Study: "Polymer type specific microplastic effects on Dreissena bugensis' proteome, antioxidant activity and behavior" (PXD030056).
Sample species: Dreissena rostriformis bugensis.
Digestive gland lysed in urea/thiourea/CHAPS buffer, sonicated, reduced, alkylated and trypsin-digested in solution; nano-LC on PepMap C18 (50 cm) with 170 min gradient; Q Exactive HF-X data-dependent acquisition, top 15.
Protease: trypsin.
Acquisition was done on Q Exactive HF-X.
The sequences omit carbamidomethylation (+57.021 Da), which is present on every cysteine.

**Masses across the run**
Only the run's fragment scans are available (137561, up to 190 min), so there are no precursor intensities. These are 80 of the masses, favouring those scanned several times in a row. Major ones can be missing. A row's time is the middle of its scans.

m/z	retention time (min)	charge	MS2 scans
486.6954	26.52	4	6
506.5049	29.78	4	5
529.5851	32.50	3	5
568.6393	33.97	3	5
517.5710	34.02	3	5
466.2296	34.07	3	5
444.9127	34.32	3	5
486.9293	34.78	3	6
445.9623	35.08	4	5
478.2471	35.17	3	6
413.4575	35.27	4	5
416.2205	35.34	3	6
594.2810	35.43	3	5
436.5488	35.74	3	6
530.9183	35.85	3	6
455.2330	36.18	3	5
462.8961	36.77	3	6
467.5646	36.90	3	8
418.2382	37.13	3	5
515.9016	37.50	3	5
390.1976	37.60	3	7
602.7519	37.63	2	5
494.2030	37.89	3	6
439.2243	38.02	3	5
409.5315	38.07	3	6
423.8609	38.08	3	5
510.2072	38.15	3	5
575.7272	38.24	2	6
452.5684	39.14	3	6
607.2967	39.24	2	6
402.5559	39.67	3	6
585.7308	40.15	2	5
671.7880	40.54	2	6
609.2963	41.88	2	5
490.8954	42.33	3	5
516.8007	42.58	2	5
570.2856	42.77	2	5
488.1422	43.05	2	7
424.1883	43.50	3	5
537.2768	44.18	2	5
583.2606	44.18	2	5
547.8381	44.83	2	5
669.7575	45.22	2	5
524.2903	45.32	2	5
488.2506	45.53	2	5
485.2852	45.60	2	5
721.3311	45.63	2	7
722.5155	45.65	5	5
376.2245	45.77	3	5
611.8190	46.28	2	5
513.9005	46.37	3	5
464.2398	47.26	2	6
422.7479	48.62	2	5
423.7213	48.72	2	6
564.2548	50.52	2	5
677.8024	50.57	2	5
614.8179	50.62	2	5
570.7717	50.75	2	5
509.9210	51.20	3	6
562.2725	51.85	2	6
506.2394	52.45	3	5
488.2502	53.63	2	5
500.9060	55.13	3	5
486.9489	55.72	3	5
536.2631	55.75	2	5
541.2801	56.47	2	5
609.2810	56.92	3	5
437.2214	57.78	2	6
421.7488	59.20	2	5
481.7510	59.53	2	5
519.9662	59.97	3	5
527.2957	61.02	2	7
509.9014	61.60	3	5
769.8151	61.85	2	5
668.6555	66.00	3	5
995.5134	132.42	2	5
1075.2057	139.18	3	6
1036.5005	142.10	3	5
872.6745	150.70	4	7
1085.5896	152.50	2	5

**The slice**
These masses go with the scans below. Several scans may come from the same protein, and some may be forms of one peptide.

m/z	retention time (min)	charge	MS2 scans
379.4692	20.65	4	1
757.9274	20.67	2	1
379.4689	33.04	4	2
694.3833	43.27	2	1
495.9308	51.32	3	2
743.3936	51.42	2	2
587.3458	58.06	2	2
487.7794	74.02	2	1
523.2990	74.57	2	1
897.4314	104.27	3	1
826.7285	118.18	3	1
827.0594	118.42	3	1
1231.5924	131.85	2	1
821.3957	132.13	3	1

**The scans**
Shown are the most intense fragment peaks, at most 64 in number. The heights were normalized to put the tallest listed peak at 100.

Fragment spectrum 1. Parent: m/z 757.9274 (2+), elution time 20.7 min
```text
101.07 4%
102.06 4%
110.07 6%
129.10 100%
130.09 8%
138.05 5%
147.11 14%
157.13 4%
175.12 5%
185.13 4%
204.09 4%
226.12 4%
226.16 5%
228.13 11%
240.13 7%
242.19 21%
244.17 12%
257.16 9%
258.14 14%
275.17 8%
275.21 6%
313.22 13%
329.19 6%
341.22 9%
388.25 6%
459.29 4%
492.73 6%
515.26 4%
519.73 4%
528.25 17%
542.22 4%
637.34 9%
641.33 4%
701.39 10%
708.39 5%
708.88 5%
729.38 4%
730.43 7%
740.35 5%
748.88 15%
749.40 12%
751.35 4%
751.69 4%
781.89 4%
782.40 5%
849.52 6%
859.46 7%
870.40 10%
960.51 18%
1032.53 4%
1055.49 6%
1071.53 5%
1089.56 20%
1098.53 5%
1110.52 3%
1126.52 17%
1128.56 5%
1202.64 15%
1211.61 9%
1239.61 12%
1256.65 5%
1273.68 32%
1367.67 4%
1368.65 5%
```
Call: LKALETENNNLKK - 99%
Protein: Translation elongation factor EF1B beta/delta subunit guanine nucleotide exchange domain-containing protein (DPMN_124029, A0A9D4GVE3, Dreissena polymorpha)
Ion assignments: 147.11 -> y1, 275.21 -> y2, 730.43 -> y6, 859.46 -> y7, 960.51 -> y8, 1089.56 -> y9, 1202.64 -> y10, 1273.68 -> y11, 637.34 -> y11^2, 701.39 -> y12^2, 242.19 -> b2, 313.22 -> b3, 129.10 -> y1-18, 130.09 -> y1-17, 1256.65 -> y11-17, 102.06 -> imm E

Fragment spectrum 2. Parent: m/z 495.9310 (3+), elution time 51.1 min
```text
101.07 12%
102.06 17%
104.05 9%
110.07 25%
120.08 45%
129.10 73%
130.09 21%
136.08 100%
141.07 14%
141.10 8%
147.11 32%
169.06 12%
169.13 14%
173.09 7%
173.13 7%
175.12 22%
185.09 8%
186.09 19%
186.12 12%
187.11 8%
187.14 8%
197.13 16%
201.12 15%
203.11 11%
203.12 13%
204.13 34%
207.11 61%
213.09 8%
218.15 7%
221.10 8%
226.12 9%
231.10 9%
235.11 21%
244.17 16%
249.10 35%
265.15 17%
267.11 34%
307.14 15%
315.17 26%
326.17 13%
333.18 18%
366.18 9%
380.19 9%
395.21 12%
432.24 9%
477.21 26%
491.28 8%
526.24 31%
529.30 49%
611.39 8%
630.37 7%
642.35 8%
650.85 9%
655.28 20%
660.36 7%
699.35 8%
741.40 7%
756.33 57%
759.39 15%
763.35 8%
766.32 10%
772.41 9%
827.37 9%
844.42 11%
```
Call: ANNQRPYLPVEGK - 99%
Protein: Uncharacterized protein (DPMN_099625, A0A9D4LFZ0, Dreissena polymorpha)
Ion assignments: 147.11 -> y1, 204.13 -> y2, 333.18 -> y3, 432.24 -> y4, 529.30 -> y5, 265.15 -> y5^2, 650.85 -> y11^2, 186.09 -> b2, 129.10 -> y1-18, 130.09 -> y1-17, 186.12 -> y2-18, 187.11 -> y2-17, 315.17 -> y3-18, 169.06 -> b2-17, 326.17 -> int(PVE), 101.07 -> imm Q, 102.06 -> imm E, 136.08 -> imm Y

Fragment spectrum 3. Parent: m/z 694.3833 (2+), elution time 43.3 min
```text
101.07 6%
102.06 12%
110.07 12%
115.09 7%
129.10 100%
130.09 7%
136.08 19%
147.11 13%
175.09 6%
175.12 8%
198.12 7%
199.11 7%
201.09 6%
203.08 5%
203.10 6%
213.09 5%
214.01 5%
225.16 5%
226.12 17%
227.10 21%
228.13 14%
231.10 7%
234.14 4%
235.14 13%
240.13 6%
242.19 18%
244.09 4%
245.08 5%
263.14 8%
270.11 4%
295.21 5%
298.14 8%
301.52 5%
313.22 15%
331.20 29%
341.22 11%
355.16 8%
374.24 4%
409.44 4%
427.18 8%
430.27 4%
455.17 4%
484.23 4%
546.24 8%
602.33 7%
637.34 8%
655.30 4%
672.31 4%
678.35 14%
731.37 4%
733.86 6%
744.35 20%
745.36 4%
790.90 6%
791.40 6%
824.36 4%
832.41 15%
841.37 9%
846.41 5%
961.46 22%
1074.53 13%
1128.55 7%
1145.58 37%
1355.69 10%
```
Call: LKALETENNNLK with an M+1 precursor - 99%
Protein: Translation elongation factor EF1B beta/delta subunit guanine nucleotide exchange domain-containing protein (DPMN_124029, A0A9D4GVE3, Dreissena polymorpha)
Ion assignments: 147.11 -> y1, 374.24 -> y3, 602.33 -> y5, 731.37 -> y6, 832.41 -> y7, 961.46 -> y8, 1074.53 -> y9, 1145.58 -> y10, 637.34 -> y11^2, 242.19 -> b2, 313.22 -> b3, 129.10 -> y1-18, 130.09 -> y1-17, 1128.55 -> y10-17, 225.16 -> b2-17, 295.21 -> b3-18, 102.06 -> imm E

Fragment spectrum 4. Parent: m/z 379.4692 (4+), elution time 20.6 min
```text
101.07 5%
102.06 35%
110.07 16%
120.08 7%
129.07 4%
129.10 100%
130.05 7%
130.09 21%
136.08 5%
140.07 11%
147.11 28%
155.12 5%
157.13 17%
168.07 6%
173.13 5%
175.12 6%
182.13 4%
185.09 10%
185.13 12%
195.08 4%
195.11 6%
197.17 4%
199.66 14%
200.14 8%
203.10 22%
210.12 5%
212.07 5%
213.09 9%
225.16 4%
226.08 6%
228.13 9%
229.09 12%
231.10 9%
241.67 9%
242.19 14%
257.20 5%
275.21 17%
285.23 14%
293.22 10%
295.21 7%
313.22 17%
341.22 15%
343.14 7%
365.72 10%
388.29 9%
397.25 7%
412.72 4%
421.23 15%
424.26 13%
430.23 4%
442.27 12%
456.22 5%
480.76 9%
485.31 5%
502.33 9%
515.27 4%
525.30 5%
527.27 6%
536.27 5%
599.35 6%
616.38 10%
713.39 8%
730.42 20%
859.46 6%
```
Same neutral mass as scan 1, at another charge and at about the same time. The peaks in common include that scan's b2, b3, y1, y2, y6 and y7.
Call: LKALETENNNLKK - 99%
Protein: Translation elongation factor EF1B beta/delta subunit guanine nucleotide exchange domain-containing protein (DPMN_124029, A0A9D4GVE3, Dreissena polymorpha)
Ion assignments: 147.11 -> y1, 275.21 -> y2, 388.29 -> y3, 502.33 -> y4, 616.38 -> y5, 730.42 -> y6, 365.72 -> y6^2, 859.46 -> y7, 430.23 -> y7^2, 480.76 -> y8^2, 242.19 -> b2, 313.22 -> b3, 129.10 -> y1-18, 130.09 -> y1-17, 257.20 -> y2-18, 485.31 -> y4-17, 599.35 -> y5-17, 713.39 -> y6-17, 421.23 -> y7-18^2, 536.27 -> y9-18^2, 225.16 -> b2-17, 295.21 -> b3-18, 285.23 -> a3, 343.14 -> int(NNN), 442.27 -> int(KALE), 456.22 -> int(NNNL), 102.06 -> imm E

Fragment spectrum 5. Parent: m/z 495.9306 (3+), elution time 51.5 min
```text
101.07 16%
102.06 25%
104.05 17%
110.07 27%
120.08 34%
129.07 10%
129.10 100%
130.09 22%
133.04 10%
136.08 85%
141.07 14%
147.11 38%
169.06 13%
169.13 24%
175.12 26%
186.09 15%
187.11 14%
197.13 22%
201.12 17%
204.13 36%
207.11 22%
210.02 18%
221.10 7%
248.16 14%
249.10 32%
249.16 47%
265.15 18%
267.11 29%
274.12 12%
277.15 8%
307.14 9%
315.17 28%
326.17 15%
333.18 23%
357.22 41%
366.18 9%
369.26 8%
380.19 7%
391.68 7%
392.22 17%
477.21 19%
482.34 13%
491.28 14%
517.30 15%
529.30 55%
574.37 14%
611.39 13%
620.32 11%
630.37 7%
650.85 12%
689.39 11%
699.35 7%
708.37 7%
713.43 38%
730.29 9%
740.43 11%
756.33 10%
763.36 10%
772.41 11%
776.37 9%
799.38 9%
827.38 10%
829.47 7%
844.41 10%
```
The same precursor as scan 2 and at about the same time. Shared peaks include scan 2's b2, y1, y2, y3, y5, y5^2 and y11^2.
Call: ANNQRPYLPVEGK - 99%
Protein: Uncharacterized protein (DPMN_099625, A0A9D4LFZ0, Dreissena polymorpha)
Ion assignments: 147.11 -> y1, 204.13 -> y2, 333.18 -> y3, 529.30 -> y5, 265.15 -> y5^2, 650.85 -> y11^2, 186.09 -> b2, 844.41 -> b7, 129.10 -> y1-18, 130.09 -> y1-17, 187.11 -> y2-17, 315.17 -> y3-18, 169.06 -> b2-17, 827.38 -> b7-17, 326.17 -> int(PVE), 101.07 -> imm Q, 102.06 -> imm E, 136.08 -> imm Y

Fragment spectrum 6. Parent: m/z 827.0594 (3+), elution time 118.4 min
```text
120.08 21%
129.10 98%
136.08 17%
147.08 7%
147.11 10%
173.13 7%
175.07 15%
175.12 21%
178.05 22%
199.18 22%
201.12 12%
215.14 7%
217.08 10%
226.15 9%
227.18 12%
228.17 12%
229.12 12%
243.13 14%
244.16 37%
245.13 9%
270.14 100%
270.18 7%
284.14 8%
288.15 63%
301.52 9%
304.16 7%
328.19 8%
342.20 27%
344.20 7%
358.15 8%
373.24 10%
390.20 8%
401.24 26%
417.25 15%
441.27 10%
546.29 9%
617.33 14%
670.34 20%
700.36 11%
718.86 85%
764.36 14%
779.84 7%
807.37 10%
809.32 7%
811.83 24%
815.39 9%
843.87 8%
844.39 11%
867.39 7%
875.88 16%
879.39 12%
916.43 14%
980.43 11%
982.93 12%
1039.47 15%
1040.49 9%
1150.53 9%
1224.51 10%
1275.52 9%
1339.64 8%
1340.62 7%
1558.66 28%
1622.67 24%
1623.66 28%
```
Call: SSLLIDVKPWDDETDM(+15.99)AELER with an M+1 precursor - 99%
Protein: Translation elongation factor EF1B beta/delta subunit guanine nucleotide exchange domain-containing protein (DPMN_124029, A0A9D4GVE3, Dreissena polymorpha)
Ion assignments: 175.12 -> y1, 304.16 -> y2, 417.25 -> y3, 546.29 -> y4, 617.33 -> y5, 764.36 -> y6, 879.39 -> y7, 980.43 -> y8, 1224.51 -> y10, 1622.67 -> y13, 811.83 -> y13^2, 875.88 -> y14^2, 982.93 -> y16^2, 1039.47 -> y17^2, 175.07 -> b2, 288.15 -> b3, 401.24 -> b4, 700.36 -> y6-64, 815.39 -> y7-64, 1275.52 -> y11-64, 1558.66 -> y13-64, 779.84 -> y13-64^2, 270.14 -> b3-18, 147.08 -> a2, 373.24 -> a4, 328.19 -> int(IDV), 342.20 -> int(LID), 441.27 -> int(LIDV), 1623.66 -> y13+i

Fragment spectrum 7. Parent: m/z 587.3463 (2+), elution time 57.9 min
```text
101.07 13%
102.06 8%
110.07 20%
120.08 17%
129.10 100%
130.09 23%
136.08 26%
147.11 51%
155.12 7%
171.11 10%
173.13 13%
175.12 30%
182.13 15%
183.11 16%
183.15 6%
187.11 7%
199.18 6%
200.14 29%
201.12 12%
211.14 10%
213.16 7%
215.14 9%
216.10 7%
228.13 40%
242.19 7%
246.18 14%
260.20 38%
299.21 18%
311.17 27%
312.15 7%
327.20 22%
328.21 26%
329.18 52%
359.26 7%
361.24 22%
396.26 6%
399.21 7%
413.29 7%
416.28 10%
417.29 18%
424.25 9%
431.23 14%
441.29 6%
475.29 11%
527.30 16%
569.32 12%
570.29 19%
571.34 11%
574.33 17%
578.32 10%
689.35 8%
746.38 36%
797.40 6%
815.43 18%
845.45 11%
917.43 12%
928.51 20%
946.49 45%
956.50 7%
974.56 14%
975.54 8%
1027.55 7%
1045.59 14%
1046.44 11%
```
Call: KASQDLTALVK - 99%
Protein: Translation elongation factor EF1B beta/delta subunit guanine nucleotide exchange domain-containing protein (DPMN_124029, A0A9D4GVE3, Dreissena polymorpha)
Ion assignments: 147.11 -> y1, 246.18 -> y2, 359.26 -> y3, 974.56 -> y9, 1045.59 -> y10, 200.14 -> b2, 815.43 -> b8, 928.51 -> b9, 129.10 -> y1-18, 130.09 -> y1-17, 182.13 -> b2-18, 183.11 -> b2-17, 399.21 -> b8-18^2, 101.07 -> imm Q

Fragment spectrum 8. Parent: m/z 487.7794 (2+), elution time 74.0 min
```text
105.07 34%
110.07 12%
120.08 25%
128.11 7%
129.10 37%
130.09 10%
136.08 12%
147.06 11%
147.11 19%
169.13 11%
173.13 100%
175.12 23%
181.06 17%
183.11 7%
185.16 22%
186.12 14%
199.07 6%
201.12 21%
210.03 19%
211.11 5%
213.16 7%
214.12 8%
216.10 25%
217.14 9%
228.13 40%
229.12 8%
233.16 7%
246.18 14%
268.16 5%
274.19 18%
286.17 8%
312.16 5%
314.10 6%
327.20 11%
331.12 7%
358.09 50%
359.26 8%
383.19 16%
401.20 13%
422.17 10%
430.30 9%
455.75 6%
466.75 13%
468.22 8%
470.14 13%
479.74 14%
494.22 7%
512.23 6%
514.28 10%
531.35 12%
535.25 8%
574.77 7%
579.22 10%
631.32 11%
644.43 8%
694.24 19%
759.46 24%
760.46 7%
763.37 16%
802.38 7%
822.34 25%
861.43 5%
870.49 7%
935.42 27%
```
Relative to scan 7, the neutral mass is about 199.13 Da lighter. Recurring here: scan 7's y1, y2 and y3.
Call: SQDLTALVK - 99%
Protein: Translation elongation factor EF1B beta/delta subunit guanine nucleotide exchange domain-containing protein (DPMN_124029, A0A9D4GVE3, Dreissena polymorpha)
Ion assignments: 147.11 -> y1, 246.18 -> y2, 359.26 -> y3, 430.30 -> y4, 531.35 -> y5, 644.43 -> y6, 759.46 -> y7, 216.10 -> b2, 331.12 -> b3, 129.10 -> y1-18, 130.09 -> y1-17, 870.49 -> y8-17, 199.07 -> b2-17, 314.10 -> b3-17

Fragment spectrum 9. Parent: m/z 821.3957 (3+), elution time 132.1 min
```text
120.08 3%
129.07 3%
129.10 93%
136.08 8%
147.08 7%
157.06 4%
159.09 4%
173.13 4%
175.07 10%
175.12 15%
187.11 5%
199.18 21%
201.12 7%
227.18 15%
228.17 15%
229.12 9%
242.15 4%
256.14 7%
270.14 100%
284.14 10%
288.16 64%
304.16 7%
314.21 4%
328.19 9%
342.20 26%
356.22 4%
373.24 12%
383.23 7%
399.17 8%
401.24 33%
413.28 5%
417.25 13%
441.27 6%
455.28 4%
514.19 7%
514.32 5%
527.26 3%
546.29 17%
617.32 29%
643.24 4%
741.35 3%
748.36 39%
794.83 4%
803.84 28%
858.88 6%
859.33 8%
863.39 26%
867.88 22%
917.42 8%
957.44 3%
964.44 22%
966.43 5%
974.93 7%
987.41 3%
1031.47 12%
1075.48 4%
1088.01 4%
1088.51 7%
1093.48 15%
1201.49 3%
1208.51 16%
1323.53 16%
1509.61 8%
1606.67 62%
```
Call: SSLLIDVKPWDDETDMAELER - 99%
Protein: Translation elongation factor EF1B beta/delta subunit guanine nucleotide exchange domain-containing protein (DPMN_124029, A0A9D4GVE3, Dreissena polymorpha)
Ion assignments: 175.12 -> y1, 304.16 -> y2, 417.25 -> y3, 546.29 -> y4, 617.32 -> y5, 748.36 -> y6, 863.39 -> y7, 964.44 -> y8, 1093.48 -> y9, 1208.51 -> y10, 1323.53 -> y11, 1509.61 -> y12, 1606.67 -> y13, 803.84 -> y13^2, 867.88 -> y14^2, 917.42 -> y15^2, 974.93 -> y16^2, 1031.47 -> y17^2, 1088.01 -> y18^2, 175.07 -> b2, 288.16 -> b3, 401.24 -> b4, 514.32 -> b5, 794.83 -> y13-18^2, 858.88 -> y14-18^2, 157.06 -> b2-18, 270.14 -> b3-18, 383.23 -> b4-18, 741.35 -> b13-17^2, 147.08 -> a2, 373.24 -> a4, 173.13 -> int(SL-28), 199.18 -> int(LL-28), 201.12 -> int(SL), 227.18 -> int(LL), 228.17 -> int(VK), 229.12 -> int(ID), 256.14 -> int(PW-28), 284.14 -> int(PW), 314.21 -> int(SLL), 328.19 -> int(IDV), 342.20 -> int(LID), 399.17 -> int(PWD), 441.27 -> int(LIDV), 455.28 -> int(LLID), 514.19 -> int(PWDD), 527.26 -> int(KPWD), 643.24 -> int(PWDDE), 159.09 -> imm W, 1088.51 -> y18^2+i

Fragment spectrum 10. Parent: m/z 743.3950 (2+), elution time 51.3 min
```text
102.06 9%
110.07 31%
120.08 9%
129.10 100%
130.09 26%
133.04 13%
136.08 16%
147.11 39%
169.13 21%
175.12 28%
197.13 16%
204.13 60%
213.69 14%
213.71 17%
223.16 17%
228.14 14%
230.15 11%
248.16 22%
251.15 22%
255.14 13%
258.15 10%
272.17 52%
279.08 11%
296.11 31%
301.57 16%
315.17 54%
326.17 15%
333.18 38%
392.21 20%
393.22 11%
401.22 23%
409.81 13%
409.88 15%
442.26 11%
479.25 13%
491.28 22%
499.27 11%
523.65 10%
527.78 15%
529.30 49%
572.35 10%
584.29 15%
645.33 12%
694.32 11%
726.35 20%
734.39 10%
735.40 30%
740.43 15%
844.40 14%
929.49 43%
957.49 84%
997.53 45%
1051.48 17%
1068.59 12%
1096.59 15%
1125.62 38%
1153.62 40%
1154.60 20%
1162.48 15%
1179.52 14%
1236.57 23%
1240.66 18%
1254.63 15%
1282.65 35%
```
Same neutral mass as scan 2, in a different charge state and at about the same time. Recurring here: that scan's y1, y2, y3 and y5.
Call: ANNQRPYLPVEGK - 99%
Protein: Uncharacterized protein (DPMN_099625, A0A9D4LFZ0, Dreissena polymorpha)
Ion assignments: 147.11 -> y1, 204.13 -> y2, 333.18 -> y3, 529.30 -> y5, 584.29 -> b5, 844.40 -> b7, 957.49 -> b8, 479.25 -> b8^2, 527.78 -> b9^2, 1153.62 -> b10, 1282.65 -> b11, 129.10 -> y1-18, 130.09 -> y1-17, 315.17 -> y3-18, 1125.62 -> a10, 734.39 -> parent-18^2, 326.17 -> int(PVE), 102.06 -> imm E, 136.08 -> imm Y

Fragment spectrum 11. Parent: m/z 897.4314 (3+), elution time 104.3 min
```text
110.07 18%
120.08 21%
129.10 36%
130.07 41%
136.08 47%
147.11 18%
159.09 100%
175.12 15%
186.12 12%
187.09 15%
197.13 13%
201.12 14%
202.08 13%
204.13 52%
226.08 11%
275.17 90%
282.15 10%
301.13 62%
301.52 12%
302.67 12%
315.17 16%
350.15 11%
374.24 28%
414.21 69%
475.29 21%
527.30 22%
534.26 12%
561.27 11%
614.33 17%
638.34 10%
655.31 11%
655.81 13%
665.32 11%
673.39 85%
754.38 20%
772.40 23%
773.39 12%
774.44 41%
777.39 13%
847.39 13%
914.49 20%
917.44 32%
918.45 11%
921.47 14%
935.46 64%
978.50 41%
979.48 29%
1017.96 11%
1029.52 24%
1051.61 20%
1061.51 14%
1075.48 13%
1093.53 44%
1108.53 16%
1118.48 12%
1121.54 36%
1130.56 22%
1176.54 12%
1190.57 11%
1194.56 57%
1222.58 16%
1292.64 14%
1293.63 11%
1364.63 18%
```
Call: no confident match

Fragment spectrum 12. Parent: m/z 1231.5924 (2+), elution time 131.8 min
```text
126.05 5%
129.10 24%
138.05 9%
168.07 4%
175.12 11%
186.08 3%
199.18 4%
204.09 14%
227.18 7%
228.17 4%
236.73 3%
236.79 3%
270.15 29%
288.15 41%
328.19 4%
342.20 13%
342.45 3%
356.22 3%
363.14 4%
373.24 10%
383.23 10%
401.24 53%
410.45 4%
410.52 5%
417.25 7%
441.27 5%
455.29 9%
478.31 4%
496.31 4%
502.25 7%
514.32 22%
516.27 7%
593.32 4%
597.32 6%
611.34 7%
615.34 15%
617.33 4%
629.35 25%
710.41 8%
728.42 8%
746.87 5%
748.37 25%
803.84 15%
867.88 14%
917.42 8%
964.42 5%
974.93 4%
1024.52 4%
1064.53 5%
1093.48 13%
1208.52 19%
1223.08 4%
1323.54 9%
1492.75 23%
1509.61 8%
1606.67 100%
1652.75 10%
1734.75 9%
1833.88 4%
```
The same neutral mass as scan 9, at another charge and at about the same time. Shared peaks include scan 9's y10, y11, y12, y13, y13^2, y14^2, y15^2 and y16^2.
Call: SSLLIDVKPWDDETDMAELER - 99%
Protein: Translation elongation factor EF1B beta/delta subunit guanine nucleotide exchange domain-containing protein (DPMN_124029, A0A9D4GVE3, Dreissena polymorpha)
Ion assignments: 175.12 -> y1, 417.25 -> y3, 748.37 -> y6, 1093.48 -> y9, 1208.52 -> y10, 1323.54 -> y11, 1509.61 -> y12, 1606.67 -> y13, 803.84 -> y13^2, 1734.75 -> y14, 867.88 -> y14^2, 917.42 -> y15^2, 974.93 -> y16^2, 288.15 -> b3, 401.24 -> b4, 514.32 -> b5, 629.35 -> b6, 728.42 -> b7, 270.15 -> b3-18, 383.23 -> b4-18, 496.31 -> b5-18, 611.34 -> b6-18, 710.41 -> b7-18, 373.24 -> a4, 1223.08 -> parent-17^2, 199.18 -> int(LL-28), 227.18 -> int(LL), 228.17 -> int(VK), 328.19 -> int(IDV), 342.20 -> int(LID), 441.27 -> int(LIDV), 455.29 -> int(LLID)

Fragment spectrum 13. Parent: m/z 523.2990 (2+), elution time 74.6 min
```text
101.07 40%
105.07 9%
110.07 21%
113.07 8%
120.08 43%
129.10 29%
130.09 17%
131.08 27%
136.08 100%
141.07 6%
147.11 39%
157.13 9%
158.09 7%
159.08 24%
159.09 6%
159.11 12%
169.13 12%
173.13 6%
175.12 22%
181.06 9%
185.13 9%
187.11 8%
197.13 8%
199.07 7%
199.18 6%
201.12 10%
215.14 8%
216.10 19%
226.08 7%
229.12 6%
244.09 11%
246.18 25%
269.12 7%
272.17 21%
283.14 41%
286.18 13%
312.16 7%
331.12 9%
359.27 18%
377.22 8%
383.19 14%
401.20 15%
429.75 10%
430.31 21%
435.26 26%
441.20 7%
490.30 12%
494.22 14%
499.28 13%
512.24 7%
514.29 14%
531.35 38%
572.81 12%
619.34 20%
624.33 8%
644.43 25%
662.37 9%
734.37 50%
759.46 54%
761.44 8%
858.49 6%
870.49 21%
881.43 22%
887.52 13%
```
Compared with scan 8, this peptide measures about 71.04 Da heavier. Recurring here: that scan's y1, y2, y3, y4, y5, y6 and y7.
Call: ASQDLTALVK - 99%
Protein: Translation elongation factor EF1B beta/delta subunit guanine nucleotide exchange domain-containing protein (DPMN_124029, A0A9D4GVE3, Dreissena polymorpha)
Ion assignments: 147.11 -> y1, 246.18 -> y2, 359.27 -> y3, 430.31 -> y4, 531.35 -> y5, 644.43 -> y6, 759.46 -> y7, 887.52 -> y8, 159.08 -> b2, 129.10 -> y1-18, 130.09 -> y1-17, 870.49 -> y8-17, 435.26 -> y8-18^2, 141.07 -> b2-18, 269.12 -> b3-18, 131.08 -> a2, 286.18 -> int(LTA), 331.12 -> int(SQD), 401.20 -> int(DLTA), 101.07 -> imm Q

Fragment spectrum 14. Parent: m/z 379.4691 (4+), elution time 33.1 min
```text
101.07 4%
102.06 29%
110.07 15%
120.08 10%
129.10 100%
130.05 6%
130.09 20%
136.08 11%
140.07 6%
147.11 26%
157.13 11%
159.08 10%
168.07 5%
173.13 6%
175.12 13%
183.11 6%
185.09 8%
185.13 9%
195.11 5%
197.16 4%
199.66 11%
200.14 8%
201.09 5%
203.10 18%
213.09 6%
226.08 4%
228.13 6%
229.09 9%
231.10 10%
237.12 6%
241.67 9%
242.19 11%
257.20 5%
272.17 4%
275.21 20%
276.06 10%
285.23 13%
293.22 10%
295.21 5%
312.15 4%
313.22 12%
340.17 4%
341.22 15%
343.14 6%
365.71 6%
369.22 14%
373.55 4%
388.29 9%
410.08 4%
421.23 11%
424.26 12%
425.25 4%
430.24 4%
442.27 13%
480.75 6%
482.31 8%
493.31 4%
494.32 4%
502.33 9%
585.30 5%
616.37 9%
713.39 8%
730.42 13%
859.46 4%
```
The same precursor as scan 4, but 12 min later. Recurring here: that scan's y3, y4, y5, y6, y6^2, y7, y7^2 and y8^2.
Call: LKALETENNNLKK - 99%
Protein: Translation elongation factor EF1B beta/delta subunit guanine nucleotide exchange domain-containing protein (DPMN_124029, A0A9D4GVE3, Dreissena polymorpha)
Ion assignments: 147.11 -> y1, 275.21 -> y2, 388.29 -> y3, 502.33 -> y4, 616.37 -> y5, 730.42 -> y6, 365.71 -> y6^2, 859.46 -> y7, 430.24 -> y7^2, 480.75 -> y8^2, 242.19 -> b2, 313.22 -> b3, 129.10 -> y1-18, 130.09 -> y1-17, 257.20 -> y2-18, 713.39 -> y6-17, 421.23 -> y7-18^2, 295.21 -> b3-18, 285.23 -> a3, 343.14 -> int(NNN), 442.27 -> int(KALE), 102.06 -> imm E

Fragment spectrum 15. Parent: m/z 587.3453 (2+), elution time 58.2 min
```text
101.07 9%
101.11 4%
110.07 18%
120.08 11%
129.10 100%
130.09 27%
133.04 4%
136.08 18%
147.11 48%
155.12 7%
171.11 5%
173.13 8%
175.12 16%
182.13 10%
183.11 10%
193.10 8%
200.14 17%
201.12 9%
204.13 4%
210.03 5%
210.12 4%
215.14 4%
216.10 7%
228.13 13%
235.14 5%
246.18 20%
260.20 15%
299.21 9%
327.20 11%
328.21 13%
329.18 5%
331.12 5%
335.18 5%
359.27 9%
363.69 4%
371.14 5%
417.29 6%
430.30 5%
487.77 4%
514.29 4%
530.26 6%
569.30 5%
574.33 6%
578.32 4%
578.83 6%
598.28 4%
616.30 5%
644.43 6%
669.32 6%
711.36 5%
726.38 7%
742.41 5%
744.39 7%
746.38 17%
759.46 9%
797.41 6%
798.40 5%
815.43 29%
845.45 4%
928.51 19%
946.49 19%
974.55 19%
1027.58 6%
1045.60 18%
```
The same precursor as scan 7 and at about the same time. Shared peaks include scan 7's b2, b8, b9, y1, y2, y3, y9 and y10.
Call: KASQDLTALVK - 99%
Protein: Translation elongation factor EF1B beta/delta subunit guanine nucleotide exchange domain-containing protein (DPMN_124029, A0A9D4GVE3, Dreissena polymorpha)
Ion assignments: 147.11 -> y1, 246.18 -> y2, 359.27 -> y3, 430.30 -> y4, 644.43 -> y6, 759.46 -> y7, 974.55 -> y9, 1045.60 -> y10, 200.14 -> b2, 530.26 -> b5, 744.39 -> b7, 815.43 -> b8, 928.51 -> b9, 1027.58 -> b10, 129.10 -> y1-18, 130.09 -> y1-17, 182.13 -> b2-18, 183.11 -> b2-17, 726.38 -> b7-18, 363.69 -> b7-18^2, 797.41 -> b8-18, 798.40 -> b8-17, 101.11 -> a1, 578.83 -> parent-17^2, 215.14 -> int(LT), 216.10 -> int(SQ), 331.12 -> int(SQD), 101.07 -> imm Q

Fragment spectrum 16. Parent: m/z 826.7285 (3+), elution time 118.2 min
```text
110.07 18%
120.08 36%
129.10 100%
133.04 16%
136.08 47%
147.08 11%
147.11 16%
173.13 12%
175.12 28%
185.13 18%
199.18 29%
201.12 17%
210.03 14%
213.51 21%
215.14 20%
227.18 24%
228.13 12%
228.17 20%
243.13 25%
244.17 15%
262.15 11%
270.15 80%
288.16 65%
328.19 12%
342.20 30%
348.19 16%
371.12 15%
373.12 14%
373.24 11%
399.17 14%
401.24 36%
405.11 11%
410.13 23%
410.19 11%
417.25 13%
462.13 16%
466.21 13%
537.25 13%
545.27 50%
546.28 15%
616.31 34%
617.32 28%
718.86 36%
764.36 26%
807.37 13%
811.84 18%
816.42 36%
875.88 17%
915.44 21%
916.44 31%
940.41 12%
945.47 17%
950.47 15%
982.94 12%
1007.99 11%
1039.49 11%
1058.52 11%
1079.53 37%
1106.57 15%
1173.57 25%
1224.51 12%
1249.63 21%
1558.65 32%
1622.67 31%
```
Against scan 12, this peptide measures about 15.99 Da heavier. The peaks in common include that scan's b3, b4, y1 and y3. Shifted by that mass, divided by the ion's charge: scan 12's y6 to 764.36, y10 to 1224.51, y13 to 1622.67, y13^2 to 811.84, y14^2 to 875.88.
Call: SSLLIDVKPWDDETDM(+15.99)AELER - 99%
Protein: Translation elongation factor EF1B beta/delta subunit guanine nucleotide exchange domain-containing protein (DPMN_124029, A0A9D4GVE3, Dreissena polymorpha)
Ion assignments: 175.12 -> y1, 417.25 -> y3, 546.28 -> y4, 617.32 -> y5, 764.36 -> y6, 1224.51 -> y10, 1622.67 -> y13, 811.84 -> y13^2, 875.88 -> y14^2, 982.94 -> y16^2, 1039.49 -> y17^2, 288.16 -> b3, 401.24 -> b4, 916.44 -> y8-64, 270.15 -> b3-18, 147.08 -> a2, 373.24 -> a4, 328.19 -> int(IDV), 342.20 -> int(LID), 399.17 -> int(PWD)

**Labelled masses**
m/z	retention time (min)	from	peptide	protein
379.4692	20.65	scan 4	LKALETENNNLKK	Translation elongation factor EF1B beta/delta subunit guanine nucleotide exchange domain-containing protein (A0A9D4GVE3)
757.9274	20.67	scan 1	LKALETENNNLKK	Translation elongation factor EF1B beta/delta subunit guanine nucleotide exchange domain-containing protein (A0A9D4GVE3)
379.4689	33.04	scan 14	LKALETENNNLKK	Translation elongation factor EF1B beta/delta subunit guanine nucleotide exchange domain-containing protein (A0A9D4GVE3)
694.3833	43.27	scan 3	LKALETENNNLK with an M+1 precursor	Translation elongation factor EF1B beta/delta subunit guanine nucleotide exchange domain-containing protein (A0A9D4GVE3)
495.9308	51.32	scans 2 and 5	ANNQRPYLPVEGK	Uncharacterized protein (A0A9D4LFZ0)
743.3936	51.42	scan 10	ANNQRPYLPVEGK	Uncharacterized protein (A0A9D4LFZ0)
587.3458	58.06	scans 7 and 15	KASQDLTALVK	Translation elongation factor EF1B beta/delta subunit guanine nucleotide exchange domain-containing protein (A0A9D4GVE3)
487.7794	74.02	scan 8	SQDLTALVK	Translation elongation factor EF1B beta/delta subunit guanine nucleotide exchange domain-containing protein (A0A9D4GVE3)
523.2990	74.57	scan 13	ASQDLTALVK	Translation elongation factor EF1B beta/delta subunit guanine nucleotide exchange domain-containing protein (A0A9D4GVE3)
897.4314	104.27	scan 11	not assigned	-
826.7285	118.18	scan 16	SSLLIDVKPWDDETDM(+15.99)AELER	Translation elongation factor EF1B beta/delta subunit guanine nucleotide exchange domain-containing protein (A0A9D4GVE3)
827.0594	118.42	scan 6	SSLLIDVKPWDDETDM(+15.99)AELER with an M+1 precursor	Translation elongation factor EF1B beta/delta subunit guanine nucleotide exchange domain-containing protein (A0A9D4GVE3)
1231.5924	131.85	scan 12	SSLLIDVKPWDDETDMAELER	Translation elongation factor EF1B beta/delta subunit guanine nucleotide exchange domain-containing protein (A0A9D4GVE3)
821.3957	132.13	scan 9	SSLLIDVKPWDDETDMAELER	Translation elongation factor EF1B beta/delta subunit guanine nucleotide exchange domain-containing protein (A0A9D4GVE3)

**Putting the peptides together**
- Scans 1, 3, 4, 6, 7, 8, 9, 12, 13, 14, 15 and 16: 6 peptides of Translation elongation factor EF1B beta/delta subunit guanine nucleotide exchange domain-containing protein (DPMN_124029, A0A9D4GVE3, Dreissena polymorpha). These scans cover residues 86-108 and 183-203 of its 268 residues.